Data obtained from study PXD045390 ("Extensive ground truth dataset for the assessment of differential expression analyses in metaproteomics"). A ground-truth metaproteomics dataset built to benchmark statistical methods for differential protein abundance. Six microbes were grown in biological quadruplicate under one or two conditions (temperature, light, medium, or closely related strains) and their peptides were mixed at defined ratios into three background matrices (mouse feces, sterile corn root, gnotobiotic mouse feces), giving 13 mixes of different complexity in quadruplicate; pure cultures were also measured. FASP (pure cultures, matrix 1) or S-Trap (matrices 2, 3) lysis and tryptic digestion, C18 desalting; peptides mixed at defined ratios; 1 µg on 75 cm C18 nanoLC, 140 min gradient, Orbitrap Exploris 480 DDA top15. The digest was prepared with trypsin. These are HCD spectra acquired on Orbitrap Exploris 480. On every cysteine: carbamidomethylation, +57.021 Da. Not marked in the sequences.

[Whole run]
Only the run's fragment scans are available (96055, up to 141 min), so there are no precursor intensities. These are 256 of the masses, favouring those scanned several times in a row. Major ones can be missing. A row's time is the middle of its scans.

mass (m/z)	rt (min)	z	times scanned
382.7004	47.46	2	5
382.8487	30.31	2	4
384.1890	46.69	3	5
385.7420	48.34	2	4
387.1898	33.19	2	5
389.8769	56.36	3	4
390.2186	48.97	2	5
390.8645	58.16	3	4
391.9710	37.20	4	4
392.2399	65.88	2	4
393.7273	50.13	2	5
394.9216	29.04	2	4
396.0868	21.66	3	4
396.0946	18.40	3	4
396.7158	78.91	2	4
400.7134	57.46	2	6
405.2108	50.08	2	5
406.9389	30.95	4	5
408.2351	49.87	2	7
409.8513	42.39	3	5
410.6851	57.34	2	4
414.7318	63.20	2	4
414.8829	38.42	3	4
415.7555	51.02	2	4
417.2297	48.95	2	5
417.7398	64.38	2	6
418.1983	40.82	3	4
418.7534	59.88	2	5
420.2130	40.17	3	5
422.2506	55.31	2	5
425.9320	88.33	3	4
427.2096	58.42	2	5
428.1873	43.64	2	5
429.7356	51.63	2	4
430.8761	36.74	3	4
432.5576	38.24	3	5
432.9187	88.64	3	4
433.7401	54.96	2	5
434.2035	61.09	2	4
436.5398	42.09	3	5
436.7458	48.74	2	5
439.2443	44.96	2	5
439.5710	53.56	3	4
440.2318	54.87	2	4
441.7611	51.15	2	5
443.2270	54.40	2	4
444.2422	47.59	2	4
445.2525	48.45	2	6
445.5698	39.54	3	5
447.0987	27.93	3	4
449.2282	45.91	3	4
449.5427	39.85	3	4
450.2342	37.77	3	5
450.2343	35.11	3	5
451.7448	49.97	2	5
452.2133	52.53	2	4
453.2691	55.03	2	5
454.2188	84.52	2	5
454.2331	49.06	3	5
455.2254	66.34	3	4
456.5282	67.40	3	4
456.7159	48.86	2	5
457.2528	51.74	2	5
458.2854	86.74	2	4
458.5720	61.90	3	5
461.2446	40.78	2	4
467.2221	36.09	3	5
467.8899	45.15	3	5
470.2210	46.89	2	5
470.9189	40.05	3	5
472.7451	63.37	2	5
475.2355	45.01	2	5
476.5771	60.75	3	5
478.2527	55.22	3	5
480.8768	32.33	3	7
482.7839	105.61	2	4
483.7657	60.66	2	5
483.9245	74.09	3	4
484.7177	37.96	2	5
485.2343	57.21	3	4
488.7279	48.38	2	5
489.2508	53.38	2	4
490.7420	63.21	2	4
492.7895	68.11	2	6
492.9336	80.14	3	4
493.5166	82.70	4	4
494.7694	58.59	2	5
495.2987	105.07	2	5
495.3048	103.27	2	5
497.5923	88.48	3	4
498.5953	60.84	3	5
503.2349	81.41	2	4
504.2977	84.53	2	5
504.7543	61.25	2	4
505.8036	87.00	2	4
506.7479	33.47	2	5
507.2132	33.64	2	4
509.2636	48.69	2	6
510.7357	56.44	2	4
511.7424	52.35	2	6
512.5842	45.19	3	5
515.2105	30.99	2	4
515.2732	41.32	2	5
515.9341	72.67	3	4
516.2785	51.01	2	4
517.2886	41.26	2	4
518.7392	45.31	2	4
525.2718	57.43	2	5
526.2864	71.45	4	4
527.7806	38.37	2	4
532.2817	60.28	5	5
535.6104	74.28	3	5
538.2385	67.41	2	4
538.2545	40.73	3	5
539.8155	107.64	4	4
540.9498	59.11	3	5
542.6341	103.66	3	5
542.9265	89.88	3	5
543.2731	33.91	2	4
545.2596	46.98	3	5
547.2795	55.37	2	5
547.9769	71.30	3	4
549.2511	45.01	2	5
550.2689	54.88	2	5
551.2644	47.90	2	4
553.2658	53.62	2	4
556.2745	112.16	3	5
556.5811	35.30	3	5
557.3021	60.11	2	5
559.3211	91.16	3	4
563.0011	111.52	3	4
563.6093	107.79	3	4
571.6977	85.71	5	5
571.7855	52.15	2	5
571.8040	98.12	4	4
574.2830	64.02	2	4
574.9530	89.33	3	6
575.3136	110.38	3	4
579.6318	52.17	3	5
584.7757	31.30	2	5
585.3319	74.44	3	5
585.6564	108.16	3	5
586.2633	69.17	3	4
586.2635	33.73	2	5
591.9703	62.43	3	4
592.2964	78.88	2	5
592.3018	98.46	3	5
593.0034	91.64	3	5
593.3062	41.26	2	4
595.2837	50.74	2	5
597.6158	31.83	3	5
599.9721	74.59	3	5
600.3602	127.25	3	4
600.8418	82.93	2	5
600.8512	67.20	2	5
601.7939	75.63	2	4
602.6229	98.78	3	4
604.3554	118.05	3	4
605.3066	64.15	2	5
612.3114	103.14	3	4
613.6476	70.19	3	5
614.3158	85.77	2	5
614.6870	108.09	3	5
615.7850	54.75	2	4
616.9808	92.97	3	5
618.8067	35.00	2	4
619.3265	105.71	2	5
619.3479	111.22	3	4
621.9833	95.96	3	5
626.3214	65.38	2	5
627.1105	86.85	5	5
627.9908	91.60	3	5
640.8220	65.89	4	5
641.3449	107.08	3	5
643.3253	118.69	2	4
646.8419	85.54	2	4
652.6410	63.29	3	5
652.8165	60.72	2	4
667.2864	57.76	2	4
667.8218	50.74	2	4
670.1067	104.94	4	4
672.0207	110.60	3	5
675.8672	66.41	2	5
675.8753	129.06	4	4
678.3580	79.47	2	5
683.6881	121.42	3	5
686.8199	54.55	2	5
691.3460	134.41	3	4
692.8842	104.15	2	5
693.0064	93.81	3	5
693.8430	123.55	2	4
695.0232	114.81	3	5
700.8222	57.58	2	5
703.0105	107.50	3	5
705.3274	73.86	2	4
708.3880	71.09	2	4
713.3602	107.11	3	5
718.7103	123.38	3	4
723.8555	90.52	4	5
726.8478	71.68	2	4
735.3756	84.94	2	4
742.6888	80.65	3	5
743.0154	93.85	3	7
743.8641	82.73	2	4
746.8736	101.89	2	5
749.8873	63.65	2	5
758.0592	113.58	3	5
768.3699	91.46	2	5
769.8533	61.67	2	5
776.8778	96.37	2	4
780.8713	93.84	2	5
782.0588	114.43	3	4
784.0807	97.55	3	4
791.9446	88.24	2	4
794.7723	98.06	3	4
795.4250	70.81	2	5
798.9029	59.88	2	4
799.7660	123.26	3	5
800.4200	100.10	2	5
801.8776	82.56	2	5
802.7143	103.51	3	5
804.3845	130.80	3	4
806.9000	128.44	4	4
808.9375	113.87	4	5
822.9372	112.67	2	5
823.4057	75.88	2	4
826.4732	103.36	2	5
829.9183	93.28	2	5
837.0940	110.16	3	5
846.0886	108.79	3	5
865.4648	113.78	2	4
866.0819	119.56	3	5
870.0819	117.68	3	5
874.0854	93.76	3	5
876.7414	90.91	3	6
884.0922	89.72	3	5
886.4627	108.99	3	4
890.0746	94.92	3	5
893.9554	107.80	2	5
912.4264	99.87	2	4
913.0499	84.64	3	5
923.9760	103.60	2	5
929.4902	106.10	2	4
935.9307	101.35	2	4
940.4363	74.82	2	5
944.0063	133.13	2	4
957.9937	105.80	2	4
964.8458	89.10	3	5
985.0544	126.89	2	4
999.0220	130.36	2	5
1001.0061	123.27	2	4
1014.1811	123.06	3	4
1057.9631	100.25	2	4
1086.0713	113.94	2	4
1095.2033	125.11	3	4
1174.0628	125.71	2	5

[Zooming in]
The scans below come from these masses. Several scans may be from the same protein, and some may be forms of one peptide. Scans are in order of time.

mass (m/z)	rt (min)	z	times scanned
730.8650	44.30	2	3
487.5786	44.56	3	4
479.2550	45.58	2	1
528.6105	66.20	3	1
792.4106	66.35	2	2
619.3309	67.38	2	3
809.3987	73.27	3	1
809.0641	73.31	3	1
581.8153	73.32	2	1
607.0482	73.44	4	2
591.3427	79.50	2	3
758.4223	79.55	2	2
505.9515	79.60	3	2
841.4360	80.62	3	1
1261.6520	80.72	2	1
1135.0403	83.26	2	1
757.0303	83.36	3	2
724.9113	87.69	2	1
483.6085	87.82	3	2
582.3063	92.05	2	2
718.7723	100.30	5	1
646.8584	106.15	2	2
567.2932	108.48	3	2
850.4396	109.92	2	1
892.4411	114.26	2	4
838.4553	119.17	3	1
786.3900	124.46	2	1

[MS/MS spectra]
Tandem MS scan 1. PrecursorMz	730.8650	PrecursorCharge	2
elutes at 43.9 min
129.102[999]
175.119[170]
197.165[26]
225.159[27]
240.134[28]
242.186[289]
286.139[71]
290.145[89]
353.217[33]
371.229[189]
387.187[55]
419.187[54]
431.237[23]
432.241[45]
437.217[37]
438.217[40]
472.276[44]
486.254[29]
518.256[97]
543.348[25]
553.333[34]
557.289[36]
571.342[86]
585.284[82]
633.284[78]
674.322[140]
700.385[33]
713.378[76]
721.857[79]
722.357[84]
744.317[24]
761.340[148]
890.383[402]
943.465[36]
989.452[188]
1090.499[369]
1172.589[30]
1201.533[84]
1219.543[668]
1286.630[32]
Best candidate: LKETVEQDVEDR, 99%
Source protein: Capsule polysaccharide export protein (pssN, Q1MD26, Rhizobium johnstonii)
Assigned peaks:
1219.54 y_10
890.38 y_7
1090.50 y_9
242.19 b_2
371.23 b_3
989.45 y_8
175.12 y_1
761.34 y_6
674.32 y_11^2
518.26 y_4
290.15 y_2
571.34 b_5
722.36 precursor-NH3^2
1201.53 y_10-H2O
721.86 precursor-H2O^2
633.28 y_5
419.19 y_3
472.28 b_4
943.47 b_8
553.33 b_5-H2O
353.22 b_3-H2O
700.39 b_6
225.16 b_2-NH3
543.35 a_5
744.32 y_6-NH3

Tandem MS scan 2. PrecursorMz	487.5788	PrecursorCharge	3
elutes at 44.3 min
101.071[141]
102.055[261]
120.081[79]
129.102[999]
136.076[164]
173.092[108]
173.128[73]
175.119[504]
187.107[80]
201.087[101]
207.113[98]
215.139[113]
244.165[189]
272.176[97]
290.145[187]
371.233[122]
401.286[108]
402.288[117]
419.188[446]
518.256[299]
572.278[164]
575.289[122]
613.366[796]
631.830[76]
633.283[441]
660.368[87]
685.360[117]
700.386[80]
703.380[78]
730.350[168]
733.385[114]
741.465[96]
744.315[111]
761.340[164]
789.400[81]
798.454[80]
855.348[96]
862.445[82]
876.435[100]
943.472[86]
Same neutral mass as scan 1, in a different charge state and at about the same time. Shared peaks include that scan's b_6, b_8, y_1, y_2, y_3, y_4, y_5 and y_6.
Best candidate: LKETVEQDVEDR, 98%
Source protein: Capsule polysaccharide export protein (pssN, Q1MD26, Rhizobium johnstonii)
Assigned peaks:
175.12 y_1
419.19 y_3
633.28 y_5
518.26 y_4
102.06 immonium E
290.15 y_2
761.34 y_6
101.07 immonium Q
744.32 y_6-NH3
943.47 b_8
700.39 b_6

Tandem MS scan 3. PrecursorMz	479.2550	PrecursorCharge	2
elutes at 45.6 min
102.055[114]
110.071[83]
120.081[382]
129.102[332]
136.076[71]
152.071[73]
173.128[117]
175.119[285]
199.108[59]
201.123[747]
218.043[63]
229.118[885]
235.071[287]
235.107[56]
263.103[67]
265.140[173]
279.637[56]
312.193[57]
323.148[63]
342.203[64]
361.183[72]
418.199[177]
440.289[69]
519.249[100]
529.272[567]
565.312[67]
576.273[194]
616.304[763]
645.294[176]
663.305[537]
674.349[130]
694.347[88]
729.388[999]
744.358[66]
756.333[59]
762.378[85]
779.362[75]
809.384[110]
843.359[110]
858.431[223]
Best candidate: VEISPAGER, 99%
Source protein: Capsule polysaccharide export protein (pssN, Q1MD26, Rhizobium johnstonii)
Assigned peaks:
729.39 y_7
229.12 b_2
616.30 y_6
201.12 a_2
529.27 y_5
175.12 y_1
858.43 y_8
265.14 y_5^2
102.06 immonium E
361.18 y_3
342.20 b_3

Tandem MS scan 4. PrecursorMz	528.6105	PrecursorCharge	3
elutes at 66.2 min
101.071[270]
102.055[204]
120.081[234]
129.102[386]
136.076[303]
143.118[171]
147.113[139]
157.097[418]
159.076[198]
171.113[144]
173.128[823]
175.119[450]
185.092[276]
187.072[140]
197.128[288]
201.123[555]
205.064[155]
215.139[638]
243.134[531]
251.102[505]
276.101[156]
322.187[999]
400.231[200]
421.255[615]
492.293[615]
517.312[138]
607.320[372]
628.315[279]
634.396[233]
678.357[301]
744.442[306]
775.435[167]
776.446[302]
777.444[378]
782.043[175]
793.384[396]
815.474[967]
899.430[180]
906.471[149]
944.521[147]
Best candidate: SSQVAVLGDVNNPQR, 90%
Source protein: Capsule polysaccharide export protein (pssN, Q1MD26, Rhizobium johnstonii)
Assigned peaks:
175.12 y_1
628.32 y_5
101.07 immonium Q
400.23 y_3
899.43 y_8

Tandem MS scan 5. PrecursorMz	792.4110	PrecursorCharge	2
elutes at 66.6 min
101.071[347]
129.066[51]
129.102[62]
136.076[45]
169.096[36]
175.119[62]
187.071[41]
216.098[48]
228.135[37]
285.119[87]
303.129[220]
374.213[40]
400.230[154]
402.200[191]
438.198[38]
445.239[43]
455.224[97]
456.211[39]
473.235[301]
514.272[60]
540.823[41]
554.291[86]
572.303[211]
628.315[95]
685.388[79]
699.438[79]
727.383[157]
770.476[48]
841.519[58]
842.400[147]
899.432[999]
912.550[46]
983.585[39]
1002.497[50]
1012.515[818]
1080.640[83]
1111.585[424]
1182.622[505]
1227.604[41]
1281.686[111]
The same neutral mass as scan 4, at another charge and at about the same time. Shared peaks include scan 4's y_1, y_3, y_5 and y_8.
Best candidate: SSQVAVLGDVNNPQR, 99%
Source protein: Capsule polysaccharide export protein (pssN, Q1MD26, Rhizobium johnstonii)
Assigned peaks:
899.43 y_8
1012.52 y_9
1182.62 y_11
1111.59 y_10
101.07 immonium Q
473.24 b_5
303.13 b_3
572.30 b_6
402.20 b_4
727.38 y_6
400.23 y_3
1281.69 y_12
455.22 b_5-H2O
628.32 y_5
285.12 b_3-H2O
554.29 b_6-H2O
685.39 b_7
175.12 y_1
514.27 y_4
216.10 internal-SQ
445.24 a_5
456.21 b_5-NH3
228.14 internal-QV

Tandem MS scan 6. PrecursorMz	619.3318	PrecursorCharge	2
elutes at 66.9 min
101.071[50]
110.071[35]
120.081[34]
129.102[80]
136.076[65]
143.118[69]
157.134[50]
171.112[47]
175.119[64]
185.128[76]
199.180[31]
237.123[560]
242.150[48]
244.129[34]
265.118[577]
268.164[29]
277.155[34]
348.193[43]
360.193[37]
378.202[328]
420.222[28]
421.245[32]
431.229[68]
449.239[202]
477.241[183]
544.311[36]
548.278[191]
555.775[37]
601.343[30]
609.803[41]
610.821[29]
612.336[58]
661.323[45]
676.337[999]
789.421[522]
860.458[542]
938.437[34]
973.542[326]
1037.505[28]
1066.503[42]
Best candidate: TYLALGAAGTSGR, 99%
Source protein: Capsule polysaccharide export protein (pssN, Q1MD26, Rhizobium johnstonii)
Assigned peaks:
676.34 y_8
265.12 b_2
237.12 a_2
860.46 y_10
789.42 y_9
378.20 b_3
973.54 y_11
449.24 b_4
548.28 y_6
477.24 y_5
185.13 internal-LA
143.12 internal-LG-CO
431.23 b_4-H2O
136.08 immonium Y
175.12 y_1
157.13 internal-LA-CO
242.15 internal-ALG
171.11 internal-LG
348.19 internal-YLA
360.19 b_3-H2O
544.31 b_5-H2O
277.16 internal-YL
421.25 a_4
610.82 precursor-NH3^2
420.22 y_4

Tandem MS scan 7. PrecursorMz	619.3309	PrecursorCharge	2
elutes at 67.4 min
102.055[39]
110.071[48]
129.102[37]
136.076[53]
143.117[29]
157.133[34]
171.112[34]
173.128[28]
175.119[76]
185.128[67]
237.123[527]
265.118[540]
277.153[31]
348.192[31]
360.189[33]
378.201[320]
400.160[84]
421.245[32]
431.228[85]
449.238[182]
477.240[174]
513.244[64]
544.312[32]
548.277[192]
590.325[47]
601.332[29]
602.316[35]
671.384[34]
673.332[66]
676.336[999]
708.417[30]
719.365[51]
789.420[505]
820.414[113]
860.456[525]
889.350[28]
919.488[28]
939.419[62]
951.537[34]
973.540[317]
Same precursor as scan 6 and at about the same time. Shared peaks include scan 6's b_4, y_1, y_5, y_6, y_8, y_9, y_10 and y_11.
Best candidate: TYLALGAAGTSGR, 99%
Source protein: Capsule polysaccharide export protein (pssN, Q1MD26, Rhizobium johnstonii)
Assigned peaks:
676.34 y_8
265.12 b_2
237.12 a_2
860.46 y_10
789.42 y_9
378.20 b_3
973.54 y_11
548.28 y_6
449.24 b_4
477.24 y_5
431.23 b_4-H2O
175.12 y_1
185.13 internal-LA
136.08 immonium Y
171.11 internal-LG
157.13 internal-LA-CO
360.19 b_3-H2O
421.25 a_4
544.31 b_5-H2O
277.15 internal-YL
348.19 internal-YLA
601.33 b_6-H2O
143.12 internal-LG-CO
919.49 b_10
Looks chimeric with: DFHIPAEEVTETEGKR, 3+, precursor 619.97. Ions: b_3 400.16, b_4 513.24, y_5 590.33, y_6 719.37, y_7 820.41, b_8 939.42

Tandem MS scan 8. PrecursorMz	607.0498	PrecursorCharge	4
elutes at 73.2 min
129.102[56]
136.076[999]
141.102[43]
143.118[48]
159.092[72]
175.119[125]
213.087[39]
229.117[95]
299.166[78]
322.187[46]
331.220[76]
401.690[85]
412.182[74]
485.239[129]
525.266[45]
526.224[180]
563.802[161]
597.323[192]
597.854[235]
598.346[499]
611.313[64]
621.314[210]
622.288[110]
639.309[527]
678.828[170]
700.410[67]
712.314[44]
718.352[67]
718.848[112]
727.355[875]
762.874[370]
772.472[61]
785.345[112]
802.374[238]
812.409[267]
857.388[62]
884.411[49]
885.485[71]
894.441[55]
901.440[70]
Best candidate: NPAENIYVAPDDTISIDHERR, 98%
Source protein: Capsule polysaccharide export protein (pssN, Q1MD26, Rhizobium johnstonii)
Assigned peaks:
136.08 immonium Y
727.36 y_12^2
639.31 b_6
762.87 y_13^2
812.41 y_14^2
802.37 b_7
621.31 y_10^2
597.32 y_4
526.22 b_5
678.83 y_11^2
563.80 y_9^2
485.24 y_12^3
175.12 y_1
718.85 y_12-NH3^2
785.35 b_7-NH3
622.29 b_6-NH3
229.12 internal-ID
299.17 y_4^2
331.22 y_2
412.18 b_4
901.44 b_8
718.35 y_12-H2O^2
611.31 a_6
884.41 b_8-NH3
525.27 internal-PAENI
213.09 internal-PD

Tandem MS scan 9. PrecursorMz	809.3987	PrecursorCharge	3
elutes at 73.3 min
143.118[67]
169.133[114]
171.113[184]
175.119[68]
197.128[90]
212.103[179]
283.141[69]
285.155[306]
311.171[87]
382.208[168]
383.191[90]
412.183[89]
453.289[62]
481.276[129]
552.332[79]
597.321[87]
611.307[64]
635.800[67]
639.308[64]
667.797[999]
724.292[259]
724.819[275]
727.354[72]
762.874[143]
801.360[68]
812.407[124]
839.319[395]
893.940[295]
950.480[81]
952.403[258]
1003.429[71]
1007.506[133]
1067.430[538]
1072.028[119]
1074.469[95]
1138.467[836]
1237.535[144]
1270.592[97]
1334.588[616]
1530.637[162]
Best candidate: NPAENIYVAPDDTISIDHERR isolated at M+1, 99%
Source protein: Capsule polysaccharide export protein (pssN, Q1MD26, Rhizobium johnstonii)
Assigned peaks:
893.94 y_15^2
212.10 b_2
762.87 y_13^2
1007.51 y_17^2
812.41 y_14^2
1072.03 y_18^2
412.18 b_4
597.32 y_4
950.48 y_16^2
727.35 y_12^2
283.14 b_3
175.12 y_1
639.31 b_6

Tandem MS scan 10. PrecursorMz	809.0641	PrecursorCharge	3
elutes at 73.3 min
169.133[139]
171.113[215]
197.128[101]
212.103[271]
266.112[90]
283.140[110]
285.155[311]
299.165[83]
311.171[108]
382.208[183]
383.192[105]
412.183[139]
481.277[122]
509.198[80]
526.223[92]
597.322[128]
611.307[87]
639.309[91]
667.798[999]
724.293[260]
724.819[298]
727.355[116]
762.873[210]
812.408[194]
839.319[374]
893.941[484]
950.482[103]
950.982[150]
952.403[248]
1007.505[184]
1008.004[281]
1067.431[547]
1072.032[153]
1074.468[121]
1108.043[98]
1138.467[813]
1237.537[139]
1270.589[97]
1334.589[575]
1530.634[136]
Same neutral mass as scan 8, at another charge and at about the same time. Recurring here: that scan's b_4, b_5, b_6, y_4, y_4^2, y_12^2, y_13^2 and y_14^2.
Best candidate: NPAENIYVAPDDTISIDHERR, 90%
Source protein: Capsule polysaccharide export protein (pssN, Q1MD26, Rhizobium johnstonii)
Assigned peaks:
893.94 y_15^2
1008.00 y_17^2 iso1
212.10 b_2
762.87 y_13^2
812.41 y_14^2
1007.51 y_17^2
1072.03 y_18^2
950.98 y_16^2 iso1
412.18 b_4
597.32 y_4
727.36 y_12^2
283.14 b_3
383.19 internal-VAPD
950.48 y_16^2
526.22 b_5
639.31 b_6
266.11 b_3-NH3
299.17 y_4^2
509.20 b_5-NH3
Looks chimeric with: VANPVADLDGDEM[Oxidation]TR, 2+, precursor 809.87. Ions: b_2 171.11, b_3 285.16, b_4 382.21, b_5 481.28, y_6 724.29, y_7 839.32, y_8 952.40, y_9 1067.43, y_10 1138.47, y_11 1237.54, y_12 1334.59

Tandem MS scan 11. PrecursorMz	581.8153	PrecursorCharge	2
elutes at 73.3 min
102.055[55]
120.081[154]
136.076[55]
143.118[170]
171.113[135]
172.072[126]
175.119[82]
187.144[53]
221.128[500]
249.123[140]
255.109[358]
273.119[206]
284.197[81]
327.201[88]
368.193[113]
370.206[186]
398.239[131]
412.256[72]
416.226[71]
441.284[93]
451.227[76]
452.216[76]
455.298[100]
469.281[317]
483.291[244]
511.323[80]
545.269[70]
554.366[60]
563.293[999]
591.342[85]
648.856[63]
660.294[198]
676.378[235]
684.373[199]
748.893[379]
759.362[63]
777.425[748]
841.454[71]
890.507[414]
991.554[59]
Best candidate: NGTITIPYAGR, 99%
Source protein: Capsule polysaccharide export protein (pssN, Q1MD26, Rhizobium johnstonii)
Assigned peaks:
563.29 y_5
777.43 y_7
890.51 y_8
255.11 b_3-H2O
676.38 y_6
273.12 b_3
172.07 b_2
368.19 b_4-H2O
175.12 y_1
991.55 y_9
136.08 immonium Y

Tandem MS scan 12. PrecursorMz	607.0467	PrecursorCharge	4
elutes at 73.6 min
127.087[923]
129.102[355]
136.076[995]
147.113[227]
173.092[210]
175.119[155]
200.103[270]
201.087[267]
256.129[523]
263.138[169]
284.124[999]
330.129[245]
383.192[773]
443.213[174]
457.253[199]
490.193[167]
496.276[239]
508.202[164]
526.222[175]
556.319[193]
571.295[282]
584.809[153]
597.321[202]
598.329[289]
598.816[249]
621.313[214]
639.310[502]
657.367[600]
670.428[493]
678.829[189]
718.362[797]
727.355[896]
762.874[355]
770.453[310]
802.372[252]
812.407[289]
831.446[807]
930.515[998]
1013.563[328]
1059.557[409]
The same precursor as scan 8 and at about the same time. The peaks in common include that scan's b_7, y_1, y_4, y_10^2, y_11^2, y_12^2, y_13^2 and y_14^2.
Best candidate: NPAENIYVAPDDTISIDHERR, 90%
Source protein: Capsule polysaccharide export protein (pssN, Q1MD26, Rhizobium johnstonii)
Assigned peaks:
284.12 internal-APD
136.08 immonium Y
727.36 y_12^2
383.19 internal-VAPD
639.31 b_6
762.87 y_13^2
812.41 y_14^2
802.37 b_7
621.31 y_10^2
597.32 y_4
678.83 y_11^2
526.22 b_5
175.12 y_1

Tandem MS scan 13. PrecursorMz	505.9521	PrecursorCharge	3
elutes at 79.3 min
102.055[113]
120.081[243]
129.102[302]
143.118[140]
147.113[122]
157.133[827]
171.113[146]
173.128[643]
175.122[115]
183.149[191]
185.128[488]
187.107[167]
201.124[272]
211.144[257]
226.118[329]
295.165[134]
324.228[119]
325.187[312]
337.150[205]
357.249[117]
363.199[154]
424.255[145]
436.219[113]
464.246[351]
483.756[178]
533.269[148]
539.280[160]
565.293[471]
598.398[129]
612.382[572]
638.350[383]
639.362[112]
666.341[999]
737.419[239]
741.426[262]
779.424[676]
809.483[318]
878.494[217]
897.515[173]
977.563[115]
Best candidate: AIEPQVVITTTTSR, 99%
Source protein: Capsule polysaccharide export protein (pssN, Q1MD26, Rhizobium johnstonii)
Assigned peaks:
666.34 y_6
157.13 a_2
779.42 y_7
185.13 b_2
565.29 y_5
638.35 b_6
464.25 y_4
226.12 internal-PQ
325.19 internal-PQV
737.42 b_7
878.49 y_8
539.28 b_5
363.20 y_3
424.26 internal-PQVV
977.56 y_9
102.06 immonium E

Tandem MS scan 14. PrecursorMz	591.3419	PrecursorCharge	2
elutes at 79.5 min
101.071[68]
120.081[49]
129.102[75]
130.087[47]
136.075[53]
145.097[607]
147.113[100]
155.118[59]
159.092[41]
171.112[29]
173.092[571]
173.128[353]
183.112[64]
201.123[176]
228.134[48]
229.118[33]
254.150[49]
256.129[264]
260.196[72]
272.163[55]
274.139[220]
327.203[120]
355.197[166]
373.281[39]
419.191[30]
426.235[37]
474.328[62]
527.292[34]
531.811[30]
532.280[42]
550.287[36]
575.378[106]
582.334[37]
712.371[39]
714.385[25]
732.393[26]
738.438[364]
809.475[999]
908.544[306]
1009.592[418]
Best candidate: TATVAYTTLLK, 99%
Source protein: Capsule polysaccharide export protein (pssN, Q1MD26, Rhizobium johnstonii)
Assigned peaks:
809.48 y_7
145.10 a_2
173.09 b_2
1009.59 y_9
738.44 y_6
173.13 internal-TV-CO
908.54 y_8
256.13 b_3-H2O
274.14 b_3
201.12 internal-TV
355.20 b_4-H2O
575.38 y_5
147.11 y_1
129.10 y_1-H2O
260.20 y_2
183.11 internal-TV-H2O
474.33 y_4
272.16 internal-ATV
136.08 immonium Y
254.15 internal-ATV-H2O
130.09 y_1-NH3
373.28 y_3
426.24 b_5-H2O
582.33 precursor-H2O^2
531.81 y_10-H2O^2
171.11 internal-VA

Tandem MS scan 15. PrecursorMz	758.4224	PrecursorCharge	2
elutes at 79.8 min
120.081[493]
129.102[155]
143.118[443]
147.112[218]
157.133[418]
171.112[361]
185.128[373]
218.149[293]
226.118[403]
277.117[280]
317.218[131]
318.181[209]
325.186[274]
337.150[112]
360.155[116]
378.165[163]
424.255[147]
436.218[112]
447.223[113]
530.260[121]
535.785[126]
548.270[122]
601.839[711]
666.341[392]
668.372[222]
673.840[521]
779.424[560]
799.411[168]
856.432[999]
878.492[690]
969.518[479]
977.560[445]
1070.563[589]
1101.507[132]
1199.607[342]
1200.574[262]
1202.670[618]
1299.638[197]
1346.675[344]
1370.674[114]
Same neutral mass as scan 13, in a different charge state and at about the same time. The peaks in common include that scan's b_2, y_6, y_7, y_8 and y_9.
Best candidate: AIEPQVVITTTTSR, 90%
Source protein: Capsule polysaccharide export protein (pssN, Q1MD26, Rhizobium johnstonii)
Assigned peaks:
601.84 y_11^2
878.49 y_8
1202.67 y_11
779.42 y_7
977.56 y_9
157.13 a_2
666.34 y_6
185.13 b_2
325.19 internal-PQV
424.26 internal-PQVV
548.27 y_5-NH3
447.22 y_4-NH3
Looks chimeric with: AVFETLGMHDVVAK, 2+, precursor 758.89. Ions: y_1 147.11, b_2 171.11, y_2 218.15, y_3 317.22, b_3 318.18, y_6 668.37, y_7 799.41, y_8 856.43, y_9 969.52, y_10 1070.56, b_10 1101.51, y_11 1199.61, b_11 1200.57, b_12 1299.64, y_12 1346.68, b_13 1370.67

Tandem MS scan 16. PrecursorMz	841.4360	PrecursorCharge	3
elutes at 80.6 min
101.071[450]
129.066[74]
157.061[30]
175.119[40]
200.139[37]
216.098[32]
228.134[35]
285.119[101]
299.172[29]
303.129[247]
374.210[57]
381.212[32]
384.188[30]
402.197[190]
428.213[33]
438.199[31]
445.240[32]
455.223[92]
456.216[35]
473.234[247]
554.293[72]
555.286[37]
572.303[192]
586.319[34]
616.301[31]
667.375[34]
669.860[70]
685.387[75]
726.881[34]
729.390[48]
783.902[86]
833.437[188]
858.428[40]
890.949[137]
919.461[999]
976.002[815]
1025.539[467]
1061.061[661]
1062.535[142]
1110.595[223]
Relative to scan 5, the neutral mass is about 938.48 Da heavier. Recurring here: scan 5's b_3, b_4, b_5, b_6, b_7 and y_1.
Best candidate: SSQVAVLGDVNNPQRVEISPAGER, 99%
Source protein: Capsule polysaccharide export protein (pssN, Q1MD26, Rhizobium johnstonii)
Assigned peaks:
919.46 y_17^2
976.00 y_18^2
1061.06 y_20^2
1025.54 y_19^2
101.07 immonium Q
303.13 b_3
473.23 b_5
1110.60 y_21^2
572.30 b_6
402.20 b_4
833.44 y_15^2
890.95 y_16^2
285.12 b_3-H2O
455.22 b_5-H2O
783.90 y_14^2
685.39 b_7
129.07 internal-AG
554.29 b_6-H2O
669.86 y_12^2
729.39 y_7
175.12 y_1
858.43 y_8
200.14 internal-QV-CO
228.13 internal-QV
667.38 b_7-H2O
726.88 y_13^2
216.10 internal-SQ
445.24 a_5
616.30 y_6
384.19 b_4-H2O
157.06 b_2-H2O
299.17 internal-QVA

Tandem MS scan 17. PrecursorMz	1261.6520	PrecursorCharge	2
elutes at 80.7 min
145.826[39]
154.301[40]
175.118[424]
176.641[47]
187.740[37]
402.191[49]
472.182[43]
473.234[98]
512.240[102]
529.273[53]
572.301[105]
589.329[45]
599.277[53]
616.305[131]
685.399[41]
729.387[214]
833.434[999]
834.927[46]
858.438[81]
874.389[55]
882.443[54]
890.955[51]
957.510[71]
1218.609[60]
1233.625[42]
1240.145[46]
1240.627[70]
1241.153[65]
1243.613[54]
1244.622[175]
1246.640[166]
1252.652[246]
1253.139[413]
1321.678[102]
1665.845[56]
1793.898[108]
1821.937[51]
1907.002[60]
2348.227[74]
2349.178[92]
Same neutral mass as scan 16, at another charge and at about the same time. Shared peaks include scan 16's b_6, b_7, y_1, y_6, y_7, y_8, y_15^2 and y_16^2.
Best candidate: SSQVAVLGDVNNPQRVEISPAGER, 99%
Source protein: Capsule polysaccharide export protein (pssN, Q1MD26, Rhizobium johnstonii)
Assigned peaks:
833.43 y_15^2
175.12 y_1
1253.14 precursor-NH3^2
1252.65 precursor-H2O^2
729.39 y_7
616.31 y_6
1793.90 b_17
572.30 b_6
512.24 y_5-NH3
1321.68 y_12-NH3
473.23 b_5
858.44 y_8
2348.23 b_23
957.51 y_9
1907.00 b_18
1665.85 y_15
882.44 y_16-NH3^2
599.28 y_6-NH3
529.27 y_5
890.96 y_16^2
402.19 b_4
685.40 b_7

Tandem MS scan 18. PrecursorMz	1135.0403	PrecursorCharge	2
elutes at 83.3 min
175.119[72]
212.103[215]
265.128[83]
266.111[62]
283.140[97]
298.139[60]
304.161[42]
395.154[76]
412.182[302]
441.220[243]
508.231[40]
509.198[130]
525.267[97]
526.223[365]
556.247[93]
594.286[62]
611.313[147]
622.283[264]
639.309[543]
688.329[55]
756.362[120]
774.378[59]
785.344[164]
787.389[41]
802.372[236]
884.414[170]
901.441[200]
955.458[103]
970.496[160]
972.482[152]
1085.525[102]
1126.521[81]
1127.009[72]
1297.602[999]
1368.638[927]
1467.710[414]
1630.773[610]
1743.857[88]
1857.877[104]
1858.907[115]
Compared with scan 12, this peptide measures about 156.09 Da lighter. Shared peaks include that scan's b_5, b_6, b_7 and y_1. Moved by the same mass: scan 12's y_4 to 441.22 (y_3 here).
Best candidate: NPAENIYVAPDDTISIDHER, 99%
Source protein: Capsule polysaccharide export protein (pssN, Q1MD26, Rhizobium johnstonii)
Assigned peaks:
1297.60 y_11
1368.64 y_12
1630.77 y_14
639.31 b_6
1467.71 y_13
526.22 b_5
412.18 b_4
622.28 b_6-NH3
441.22 y_3
802.37 b_7
212.10 b_2
901.44 b_8
884.41 b_8-NH3
785.34 b_7-NH3
970.50 y_8
972.48 b_9
611.31 a_6
509.20 b_5-NH3
756.36 y_6
955.46 b_9-NH3
1085.53 y_9
525.27 internal-PAENI
283.14 b_3
556.25 y_4
1743.86 y_15
265.13 b_3-H2O
1126.52 precursor-NH3^2
395.15 b_4-NH3
175.12 y_1
266.11 b_3-NH3
298.14 internal-PAE
774.38 a_7
688.33 internal-PAENIY
304.16 y_2

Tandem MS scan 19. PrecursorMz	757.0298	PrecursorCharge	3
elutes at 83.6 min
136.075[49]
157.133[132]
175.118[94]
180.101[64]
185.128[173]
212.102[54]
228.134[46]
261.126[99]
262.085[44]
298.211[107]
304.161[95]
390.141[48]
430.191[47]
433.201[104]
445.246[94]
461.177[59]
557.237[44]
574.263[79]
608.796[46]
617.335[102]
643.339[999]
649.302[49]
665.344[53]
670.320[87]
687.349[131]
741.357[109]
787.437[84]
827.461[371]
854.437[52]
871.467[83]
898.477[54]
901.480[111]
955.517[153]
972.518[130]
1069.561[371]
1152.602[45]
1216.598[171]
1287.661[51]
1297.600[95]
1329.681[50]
Same neutral mass as scan 18, in a different charge state and at about the same time. Recurring here: that scan's b_2, y_1, y_2 and y_11.
Best candidate: NPAENIYVAPDDTISIDHER, 60%
Source protein: Capsule polysaccharide export protein (pssN, Q1MD26, Rhizobium johnstonii), if the peptide is right
Assigned peaks:
304.16 y_2
1297.60 y_11
175.12 y_1
212.10 b_2
136.08 immonium Y
649.30 y_11^2
Looks chimeric with: AIIM[Oxidation]NQALPIEER, 2+, precursor 757.40. Ions: b_2 185.13, b_3 298.21, y_3 433.20, b_4 445.25, y_5 643.34, b_6 687.35, y_7 827.46, b_8 871.47, y_8 955.52, y_9 1069.56, y_10 1216.60, y_11 1329.68

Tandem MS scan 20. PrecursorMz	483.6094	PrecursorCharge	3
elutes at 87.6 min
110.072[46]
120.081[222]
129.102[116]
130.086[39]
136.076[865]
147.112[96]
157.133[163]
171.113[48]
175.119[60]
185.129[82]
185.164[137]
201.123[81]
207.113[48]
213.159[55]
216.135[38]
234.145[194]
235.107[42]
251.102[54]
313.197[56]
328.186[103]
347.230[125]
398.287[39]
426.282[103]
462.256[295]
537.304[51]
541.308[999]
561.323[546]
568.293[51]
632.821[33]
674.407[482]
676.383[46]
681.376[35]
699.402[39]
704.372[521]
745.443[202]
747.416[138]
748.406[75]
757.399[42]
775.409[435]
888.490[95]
Best candidate: RVGIDYALVDLSK, 99%
Source protein: Capsule polysaccharide export protein (pssN, Q1MD26, Rhizobium johnstonii)
Assigned peaks:
541.31 b_5
136.08 immonium Y
561.32 y_5
704.37 b_6
674.41 y_6
775.41 b_7
462.26 y_4
120.08 b_2-NH3^2
745.44 y_7
234.15 y_2
157.13 internal-AL-CO
747.42 a_7
185.16 internal-LV-CO
347.23 y_3
129.10 y_1-H2O
426.28 b_4
328.19 internal-LVD
147.11 y_1
888.49 b_8
185.13 internal-AL
201.12 internal-LS
313.20 b_3
213.16 internal-LV
207.11 internal-YA-CO
171.11 internal-GI
235.11 internal-YA
757.40 b_7-H2O
398.29 a_4
130.09 y_1-NH3
216.14 y_2-H2O

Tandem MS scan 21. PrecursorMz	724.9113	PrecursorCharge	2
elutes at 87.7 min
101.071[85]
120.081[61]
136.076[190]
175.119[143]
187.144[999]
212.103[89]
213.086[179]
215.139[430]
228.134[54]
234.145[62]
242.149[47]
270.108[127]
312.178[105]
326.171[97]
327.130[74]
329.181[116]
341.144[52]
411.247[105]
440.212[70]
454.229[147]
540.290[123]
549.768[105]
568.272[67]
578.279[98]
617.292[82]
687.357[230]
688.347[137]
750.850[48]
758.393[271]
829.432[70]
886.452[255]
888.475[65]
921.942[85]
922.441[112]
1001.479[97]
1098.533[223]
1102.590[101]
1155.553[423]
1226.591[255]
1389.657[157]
Best candidate: RVGIDYALVDLSK, 60%
Source protein: Capsule polysaccharide export protein (pssN, Q1MD26, Rhizobium johnstonii), if the peptide is right
Assigned peaks:
758.39 b_7-NH3
687.36 b_6-NH3
136.08 immonium Y
1102.59 b_10
234.15 y_2
Looks chimeric with: TLNPDLQYAGPDGAAFEVHR, 3+, precursor 724.35. Ions: y_1 175.12, b_2 215.14, y_2 312.18, b_3 329.18, y_3 411.25, y_4 540.29, y_7 829.43, y_8 886.45, y_9 1001.48, y_10 1098.53, y_11 1155.55, y_12 1226.59, y_13 1389.66

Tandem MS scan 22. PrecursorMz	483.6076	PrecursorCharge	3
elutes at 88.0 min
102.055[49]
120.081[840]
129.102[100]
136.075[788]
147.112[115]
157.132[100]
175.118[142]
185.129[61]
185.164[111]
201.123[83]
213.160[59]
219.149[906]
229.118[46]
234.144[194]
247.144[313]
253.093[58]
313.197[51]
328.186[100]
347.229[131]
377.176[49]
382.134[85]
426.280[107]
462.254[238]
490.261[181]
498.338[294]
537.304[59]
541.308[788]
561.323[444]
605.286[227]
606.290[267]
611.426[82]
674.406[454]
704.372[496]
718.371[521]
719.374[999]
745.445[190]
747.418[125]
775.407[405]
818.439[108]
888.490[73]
Same precursor as scan 20 and at about the same time. Recurring here: that scan's b_8, y_1, y_2, y_3, y_4, y_5, y_6 and y_7.
Best candidate: RVGIDYALVDLSK, 99%
Source protein: Capsule polysaccharide export protein (pssN, Q1MD26, Rhizobium johnstonii)
Assigned peaks:
120.08 b_2-NH3^2
136.08 immonium Y
541.31 b_5
704.37 b_6
674.41 y_6
561.32 y_5
775.41 b_7
462.25 y_4
234.14 y_2
745.45 y_7
347.23 y_3
747.42 a_7
147.11 y_1
185.16 internal-LV-CO
426.28 b_4
157.13 internal-AL-CO
328.19 internal-LVD
129.10 y_1-H2O
201.12 internal-LS
888.49 b_8
185.13 internal-AL
213.16 internal-LV
313.20 b_3
229.12 internal-ID
Looks chimeric with: FVLDLSDR, 2+, precursor 482.76. Ions: y_1 175.12, b_2 247.14, y_3 377.18, y_4 490.26, y_5 605.29, y_6 718.37

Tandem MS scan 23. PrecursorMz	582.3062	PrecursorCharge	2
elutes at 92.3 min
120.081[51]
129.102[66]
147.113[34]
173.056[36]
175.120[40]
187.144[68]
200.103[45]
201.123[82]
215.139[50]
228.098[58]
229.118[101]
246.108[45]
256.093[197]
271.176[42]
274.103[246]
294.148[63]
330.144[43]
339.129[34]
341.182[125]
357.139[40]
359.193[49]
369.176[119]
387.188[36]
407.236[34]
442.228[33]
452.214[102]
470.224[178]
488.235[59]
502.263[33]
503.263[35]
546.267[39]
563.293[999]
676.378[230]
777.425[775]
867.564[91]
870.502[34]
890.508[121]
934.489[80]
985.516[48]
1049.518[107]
Relative to scan 11, the neutral mass is about 0.98 Da heavier. The peaks in common include scan 11's y_1, y_5, y_6, y_7 and y_8. Moved by the same mass: scan 11's b_2 to 173.06, b_3 to 274.10.
Best candidate: N[Deamidated]GTITIPYAGR, 99%
Source protein: Capsule polysaccharide export protein (pssN, Q1MD26, Rhizobium johnstonii)
Assigned peaks:
563.29 y_5
777.43 y_7
274.10 b_3
676.38 y_6
256.09 b_3-H2O
470.22 b_5-H2O
890.51 y_8
369.18 b_4-H2O
187.14 internal-TI-CO
488.24 b_5
215.14 internal-TI
359.19 a_4
246.11 a_3
175.12 y_1
546.27 y_5-NH3
387.19 b_4
173.06 b_2

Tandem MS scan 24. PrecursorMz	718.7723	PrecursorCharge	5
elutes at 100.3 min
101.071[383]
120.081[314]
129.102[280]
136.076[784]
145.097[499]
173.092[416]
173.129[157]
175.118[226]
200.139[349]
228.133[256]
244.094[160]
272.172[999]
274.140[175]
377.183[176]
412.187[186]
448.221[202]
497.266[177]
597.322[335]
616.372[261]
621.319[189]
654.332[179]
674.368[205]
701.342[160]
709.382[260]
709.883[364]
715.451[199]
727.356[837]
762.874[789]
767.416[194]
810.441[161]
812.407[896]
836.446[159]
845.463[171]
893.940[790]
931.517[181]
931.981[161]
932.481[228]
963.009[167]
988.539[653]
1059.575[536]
Best candidate: TATVAYTTLLKNPAENIYVAPDDTISIDHERR isolated at M+2, 60%; TATVAYTTLLKN[Deamidated]PAENIYVAPDDTISIDHERR isolated at M+1, 15%; TATVAYTTLLKNPAEN[Deamidated]IYVAPDDTISIDHERR isolated at M+1, 10%
The 1 Da shift has two readings: isotope or deamidation.
Source protein: Capsule polysaccharide export protein (pssN, Q1MD26, Rhizobium johnstonii)
Assigned peaks (first sequence):
812.41 y_14^2
727.36 y_12^2
893.94 y_15^2
762.87 y_13^2
136.08 immonium Y
145.10 a_2
173.09 b_2
200.14 internal-NI-CO
597.32 y_4
228.13 internal-NI
175.12 y_1
448.22 y_7-NH3^2
621.32 y_10^2
274.14 b_3
244.09 internal-EN

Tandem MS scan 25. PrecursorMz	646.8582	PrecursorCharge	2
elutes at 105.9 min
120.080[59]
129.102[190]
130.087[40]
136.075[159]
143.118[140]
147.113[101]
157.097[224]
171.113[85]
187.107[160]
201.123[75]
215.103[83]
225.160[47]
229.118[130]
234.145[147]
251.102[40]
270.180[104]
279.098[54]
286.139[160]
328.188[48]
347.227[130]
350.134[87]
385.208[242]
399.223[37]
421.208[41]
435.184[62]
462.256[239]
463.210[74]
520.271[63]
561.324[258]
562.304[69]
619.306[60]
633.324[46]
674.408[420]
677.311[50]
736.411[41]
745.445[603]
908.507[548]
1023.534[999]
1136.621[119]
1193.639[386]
Relative to scan 22, the neutral mass is about 156.10 Da lighter. Recurring here: that scan's y_1, y_2, y_3, y_4, y_5, y_6 and y_7. Moved by the same mass: that scan's b_3 to 157.10 (b_2 here), b_4 to 270.18 (b_3 here), b_5 to 385.21 (b_4 here), b_7 to 619.31 (b_6 here).
Best candidate: VGIDYALVDLSK, 99%
Source protein: Capsule polysaccharide export protein (pssN, Q1MD26, Rhizobium johnstonii)
Assigned peaks:
1023.53 y_9
745.45 y_7
908.51 y_8
674.41 y_6
1193.64 y_11
561.32 y_5
385.21 b_4
462.26 y_4
157.10 b_2
129.10 a_2
286.14 internal-GID
187.11 internal-VD-CO
136.08 immonium Y
234.15 y_2
143.12 internal-GI-CO
229.12 internal-ID
347.23 y_3
1136.62 y_10
270.18 b_3
147.11 y_1
350.13 internal-DYA
171.11 internal-GI
215.10 internal-VD
201.12 internal-LS
619.31 b_6
279.10 internal-DY
328.19 internal-LVD
130.09 y_1-NH3
251.10 internal-DY-CO
399.22 internal-ALVD

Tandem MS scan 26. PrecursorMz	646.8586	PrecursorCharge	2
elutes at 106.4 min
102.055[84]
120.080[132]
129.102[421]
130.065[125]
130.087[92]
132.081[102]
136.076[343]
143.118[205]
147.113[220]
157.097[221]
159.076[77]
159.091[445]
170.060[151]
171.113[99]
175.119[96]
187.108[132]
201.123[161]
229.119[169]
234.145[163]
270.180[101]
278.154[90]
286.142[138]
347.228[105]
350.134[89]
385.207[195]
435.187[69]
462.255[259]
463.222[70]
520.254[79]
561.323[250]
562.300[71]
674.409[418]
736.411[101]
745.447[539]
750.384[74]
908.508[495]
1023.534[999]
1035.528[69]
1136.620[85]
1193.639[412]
The same precursor as scan 25 and at about the same time. The peaks in common include that scan's y_4, y_5, y_6, y_7, y_8, y_9, y_10 and y_11.
Best candidate: VGIDYALVDLSK, 99%
Source protein: Capsule polysaccharide export protein (pssN, Q1MD26, Rhizobium johnstonii)
Assigned peaks:
1023.53 y_9
745.45 y_7
908.51 y_8
129.10 a_2
674.41 y_6
1193.64 y_11
136.08 immonium Y
462.26 y_4
561.32 y_5
157.10 b_2
147.11 y_1
143.12 internal-GI-CO
385.21 b_4
229.12 internal-ID
234.15 y_2
201.12 internal-LS
286.14 internal-GID
347.23 y_3
270.18 b_3
171.11 internal-GI
130.09 y_1-NH3
350.13 internal-DYA
1136.62 y_10

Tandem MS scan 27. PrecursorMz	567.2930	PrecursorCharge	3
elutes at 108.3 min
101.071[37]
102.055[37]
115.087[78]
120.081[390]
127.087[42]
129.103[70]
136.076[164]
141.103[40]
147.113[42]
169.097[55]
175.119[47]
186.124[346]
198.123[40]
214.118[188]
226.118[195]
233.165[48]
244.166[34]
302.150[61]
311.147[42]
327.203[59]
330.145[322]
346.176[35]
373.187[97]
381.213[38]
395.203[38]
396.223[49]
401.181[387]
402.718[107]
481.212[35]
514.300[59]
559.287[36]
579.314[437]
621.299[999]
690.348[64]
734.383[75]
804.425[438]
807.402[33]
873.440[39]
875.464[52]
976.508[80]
Best candidate: NVLSYFTAPQPTSFK, 99%
Source protein: Capsule polysaccharide export protein (pssN, Q1MD26, Rhizobium johnstonii)
Assigned peaks:
804.43 y_7
579.31 y_5
120.08 immonium F
186.12 a_2
226.12 internal-PQ
214.12 b_2
136.08 immonium Y
402.72 y_7^2
976.51 y_9
129.10 y_1-H2O
690.35 y_6-NH3
327.20 b_3
169.10 internal-AP
875.46 y_8
396.22 b_4-H2O
147.11 y_1
141.10 internal-AP-CO
198.12 internal-PQ-CO
381.21 y_3
101.07 immonium Q
559.29 b_5-H2O
807.40 b_7-H2O

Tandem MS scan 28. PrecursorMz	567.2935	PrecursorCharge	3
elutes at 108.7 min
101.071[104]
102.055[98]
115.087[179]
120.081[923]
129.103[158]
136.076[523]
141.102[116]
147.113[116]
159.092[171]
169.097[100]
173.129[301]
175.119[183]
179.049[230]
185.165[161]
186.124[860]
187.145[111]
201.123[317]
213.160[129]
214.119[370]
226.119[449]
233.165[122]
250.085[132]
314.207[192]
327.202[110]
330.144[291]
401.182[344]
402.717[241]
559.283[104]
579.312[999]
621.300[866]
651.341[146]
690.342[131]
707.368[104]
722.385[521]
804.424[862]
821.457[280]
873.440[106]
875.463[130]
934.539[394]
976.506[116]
The same precursor as scan 27 and at about the same time. Shared peaks include scan 27's b_2, b_3, y_1, y_5, y_7, y_7^2, y_8 and y_9.
Best candidate: NVLSYFTAPQPTSFK, 99%
Source protein: Capsule polysaccharide export protein (pssN, Q1MD26, Rhizobium johnstonii)
Assigned peaks:
579.31 y_5
120.08 immonium F
804.42 y_7
186.12 a_2
136.08 immonium Y
226.12 internal-PQ
214.12 b_2
201.12 internal-LS
173.13 internal-LS-CO
402.72 y_7^2
185.17 internal-VL-CO
129.10 y_1-H2O
690.34 y_6-NH3
875.46 y_8
213.16 internal-VL
147.11 y_1
976.51 y_9
141.10 internal-AP-CO
327.20 b_3
707.37 y_6
101.07 immonium Q
559.28 b_5-H2O
169.10 internal-AP

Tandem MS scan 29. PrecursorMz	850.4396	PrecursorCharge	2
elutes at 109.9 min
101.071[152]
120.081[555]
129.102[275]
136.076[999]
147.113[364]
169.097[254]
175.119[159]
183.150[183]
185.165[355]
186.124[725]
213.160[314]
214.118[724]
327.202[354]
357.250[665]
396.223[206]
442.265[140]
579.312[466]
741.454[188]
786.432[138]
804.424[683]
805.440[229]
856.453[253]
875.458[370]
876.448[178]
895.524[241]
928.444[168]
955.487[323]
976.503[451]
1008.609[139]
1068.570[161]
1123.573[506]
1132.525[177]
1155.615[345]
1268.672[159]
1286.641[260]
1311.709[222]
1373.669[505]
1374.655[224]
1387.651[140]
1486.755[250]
Same neutral mass as scan 28, in a different charge state. Shared peaks include that scan's b_2, b_3, y_1, y_5, y_7, y_8 and y_9.
Best candidate: NVLSYFTAPQPTSFK, 99%
Source protein: Capsule polysaccharide export protein (pssN, Q1MD26, Rhizobium johnstonii)
Assigned peaks:
136.08 immonium Y
186.12 a_2
214.12 b_2
804.42 y_7
120.08 immonium F
1123.57 y_10
1373.67 y_12
579.31 y_5
976.50 y_9
875.46 y_8
147.11 y_1
185.17 internal-VL-CO
327.20 b_3
213.16 internal-VL
129.10 y_1-H2O
1286.64 y_11
169.10 internal-AP
1486.76 y_13
396.22 b_4-H2O
101.07 immonium Q

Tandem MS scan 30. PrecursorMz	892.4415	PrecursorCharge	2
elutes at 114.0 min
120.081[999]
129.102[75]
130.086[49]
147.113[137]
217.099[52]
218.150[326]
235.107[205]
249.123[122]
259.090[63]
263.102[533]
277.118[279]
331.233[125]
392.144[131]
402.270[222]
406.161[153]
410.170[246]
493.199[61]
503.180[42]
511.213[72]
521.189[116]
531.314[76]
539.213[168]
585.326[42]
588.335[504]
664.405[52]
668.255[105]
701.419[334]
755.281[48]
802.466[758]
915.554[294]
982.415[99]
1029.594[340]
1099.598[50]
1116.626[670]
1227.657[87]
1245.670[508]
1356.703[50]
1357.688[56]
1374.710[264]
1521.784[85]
Best candidate: FDFEESNLTLGEAIAK, 99%
Source protein: Capsule polysaccharide export protein (pssN, Q1MD26, Rhizobium johnstonii)
Assigned peaks:
120.08 immonium F
802.47 y_8
1116.63 y_11
263.10 b_2
1245.67 y_12
588.34 y_6
1029.59 y_10
701.42 y_7
218.15 y_2
915.55 y_9
277.12 internal-FE
1374.71 y_13
410.17 b_3
402.27 y_4
235.11 a_2
539.21 b_4
406.16 internal-FEE
147.11 y_1
392.14 internal-DFE
331.23 y_3
249.12 internal-FE-CO
521.19 internal-DFEE
668.26 b_5
982.42 b_8
1227.66 y_12-H2O
1521.78 y_14
531.31 y_5
129.10 y_1-H2O
259.09 internal-EE
1357.69 y_13-NH3
1099.60 y_11-NH3
1356.70 y_13-H2O
130.09 y_1-NH3
755.28 b_6

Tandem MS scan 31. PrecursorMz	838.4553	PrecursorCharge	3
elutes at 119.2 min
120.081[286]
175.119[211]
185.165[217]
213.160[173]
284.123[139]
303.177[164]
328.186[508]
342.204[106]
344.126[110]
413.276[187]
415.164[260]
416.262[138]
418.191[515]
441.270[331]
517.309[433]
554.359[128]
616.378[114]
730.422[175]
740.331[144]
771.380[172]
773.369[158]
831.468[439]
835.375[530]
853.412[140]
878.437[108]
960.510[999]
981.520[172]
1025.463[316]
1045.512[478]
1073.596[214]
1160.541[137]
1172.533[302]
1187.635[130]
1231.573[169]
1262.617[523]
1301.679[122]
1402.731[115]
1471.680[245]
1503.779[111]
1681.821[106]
Best candidate: VLDIISAAGGLTTNNIETNVTLQR, 99%
Source protein: Capsule polysaccharide export protein (pssN, Q1MD26, Rhizobium johnstonii)
Assigned peaks:
960.51 y_8
328.19 b_3
831.47 y_7
517.31 y_4
441.27 b_4
185.17 a_2
1073.60 y_9
175.12 y_1
413.28 a_4
730.42 y_6
213.16 b_2
303.18 y_2
416.26 y_3
1187.64 y_10
554.36 b_5
1301.68 y_11
1402.73 y_12
616.38 y_5
1503.78 y_13
342.20 internal-LDI
Looks chimeric with: DRNPDAALGDFIADPLPPM[Oxidation]DFGR, 3+, precursor 839.39. Ions: b_7 740.33, y_7 835.38, b_8 853.41, b_10 1025.46, y_9 1045.51, y_10 1160.54, b_11 1172.53, y_11 1231.57, b_14 1471.68, b_16 1681.82

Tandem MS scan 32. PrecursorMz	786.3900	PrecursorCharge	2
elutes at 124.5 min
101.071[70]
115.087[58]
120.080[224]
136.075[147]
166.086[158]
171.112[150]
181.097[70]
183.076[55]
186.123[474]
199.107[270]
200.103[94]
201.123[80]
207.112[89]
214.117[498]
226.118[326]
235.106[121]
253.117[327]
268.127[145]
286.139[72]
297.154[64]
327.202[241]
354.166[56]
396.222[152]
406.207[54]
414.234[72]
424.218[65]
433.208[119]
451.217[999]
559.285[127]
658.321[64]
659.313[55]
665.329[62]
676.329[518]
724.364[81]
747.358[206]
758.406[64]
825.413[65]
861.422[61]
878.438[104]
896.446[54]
Compared with scan 27, the neutral mass is about 128.09 Da lighter. Recurring here: scan 27's b_2 and b_3. Moved by the same mass: scan 27's y_3 to 253.12 (y_2 here), y_5 to 451.22 (y_4 here), y_7 to 676.33 (y_6 here), y_8 to 747.36 (y_7 here).
Best candidate: NVLSYFTAPQPTSF, 99%
Source protein: Capsule polysaccharide export protein (pssN, Q1MD26, Rhizobium johnstonii)
Assigned peaks:
451.22 y_4
676.33 y_6
214.12 b_2
186.12 a_2
253.12 y_2
226.12 internal-PQ
199.11 internal-PT
327.20 b_3
120.08 immonium F
747.36 y_7
166.09 y_1
396.22 b_4-H2O
171.11 internal-PT-CO
136.08 immonium Y
268.13 internal-PTS-H2O
559.29 b_5-H2O
235.11 y_2-H2O
433.21 y_4-H2O
878.44 b_8-H2O
724.36 b_6
201.12 internal-LS
286.14 internal-PTS
414.23 b_4
181.10 internal-PT-H2O
101.07 immonium Q
424.22 internal-PQPT
825.41 b_7
658.32 y_6-H2O
297.15 internal-APQ
354.17 y_3
896.45 b_8

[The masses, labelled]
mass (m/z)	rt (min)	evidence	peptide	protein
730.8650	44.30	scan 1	LKETVEQDVEDR	pssN
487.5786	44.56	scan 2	LKETVEQDVEDR	pssN
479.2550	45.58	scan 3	VEISPAGER	pssN
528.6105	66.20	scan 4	SSQVAVLGDVNNPQR	pssN
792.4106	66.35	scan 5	SSQVAVLGDVNNPQR	pssN
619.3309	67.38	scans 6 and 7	TYLALGAAGTSGR	pssN
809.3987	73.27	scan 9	NPAENIYVAPDDTISIDHERR isolated at M+1	pssN
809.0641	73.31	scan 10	NPAENIYVAPDDTISIDHERR	pssN
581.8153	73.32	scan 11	NGTITIPYAGR	pssN
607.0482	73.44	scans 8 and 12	NPAENIYVAPDDTISIDHERR	pssN
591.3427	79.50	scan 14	TATVAYTTLLK	pssN
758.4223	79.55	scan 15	AIEPQVVITTTTSR	pssN
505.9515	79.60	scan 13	AIEPQVVITTTTSR	pssN
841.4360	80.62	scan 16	SSQVAVLGDVNNPQRVEISPAGER	pssN
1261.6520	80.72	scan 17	SSQVAVLGDVNNPQRVEISPAGER	pssN
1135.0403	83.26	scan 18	NPAENIYVAPDDTISIDHER	pssN
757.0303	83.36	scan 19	NPAENIYVAPDDTISIDHER (uncertain)	pssN, if the peptide is right
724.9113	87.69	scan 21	RVGIDYALVDLSK (uncertain)	pssN, if the peptide is right
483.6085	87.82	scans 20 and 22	RVGIDYALVDLSK	pssN
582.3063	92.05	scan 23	N[Deamidated]GTITIPYAGR	pssN
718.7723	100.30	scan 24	TATVAYTTLLKNPAENIYVAPDDTISIDHERR isolated at M+2 (uncertain)	pssN
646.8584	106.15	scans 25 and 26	VGIDYALVDLSK	pssN
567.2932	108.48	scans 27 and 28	NVLSYFTAPQPTSFK	pssN
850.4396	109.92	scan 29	NVLSYFTAPQPTSFK	pssN
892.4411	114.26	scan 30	FDFEESNLTLGEAIAK	pssN
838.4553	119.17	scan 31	VLDIISAAGGLTTNNIETNVTLQR	pssN
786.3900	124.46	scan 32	NVLSYFTAPQPTSF	pssN

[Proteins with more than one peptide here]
- Scans 1, 2, 3, 4, 5, 6, 7, 8, 9, 10, 11, 12, 13, 14, 15, 16, 17, 18, 20, 22, 23, 24, 25, 26, 27, 28, 29, 30, 31 and 32: 17 peptides of Capsule polysaccharide export protein (pssN, Q1MD26, Rhizobium johnstonii). These scans cover residues 70-97, 153-163, 170-181, 186-247 and 251-311 of its 422 residues. Scans 19 and 21 may belong here too.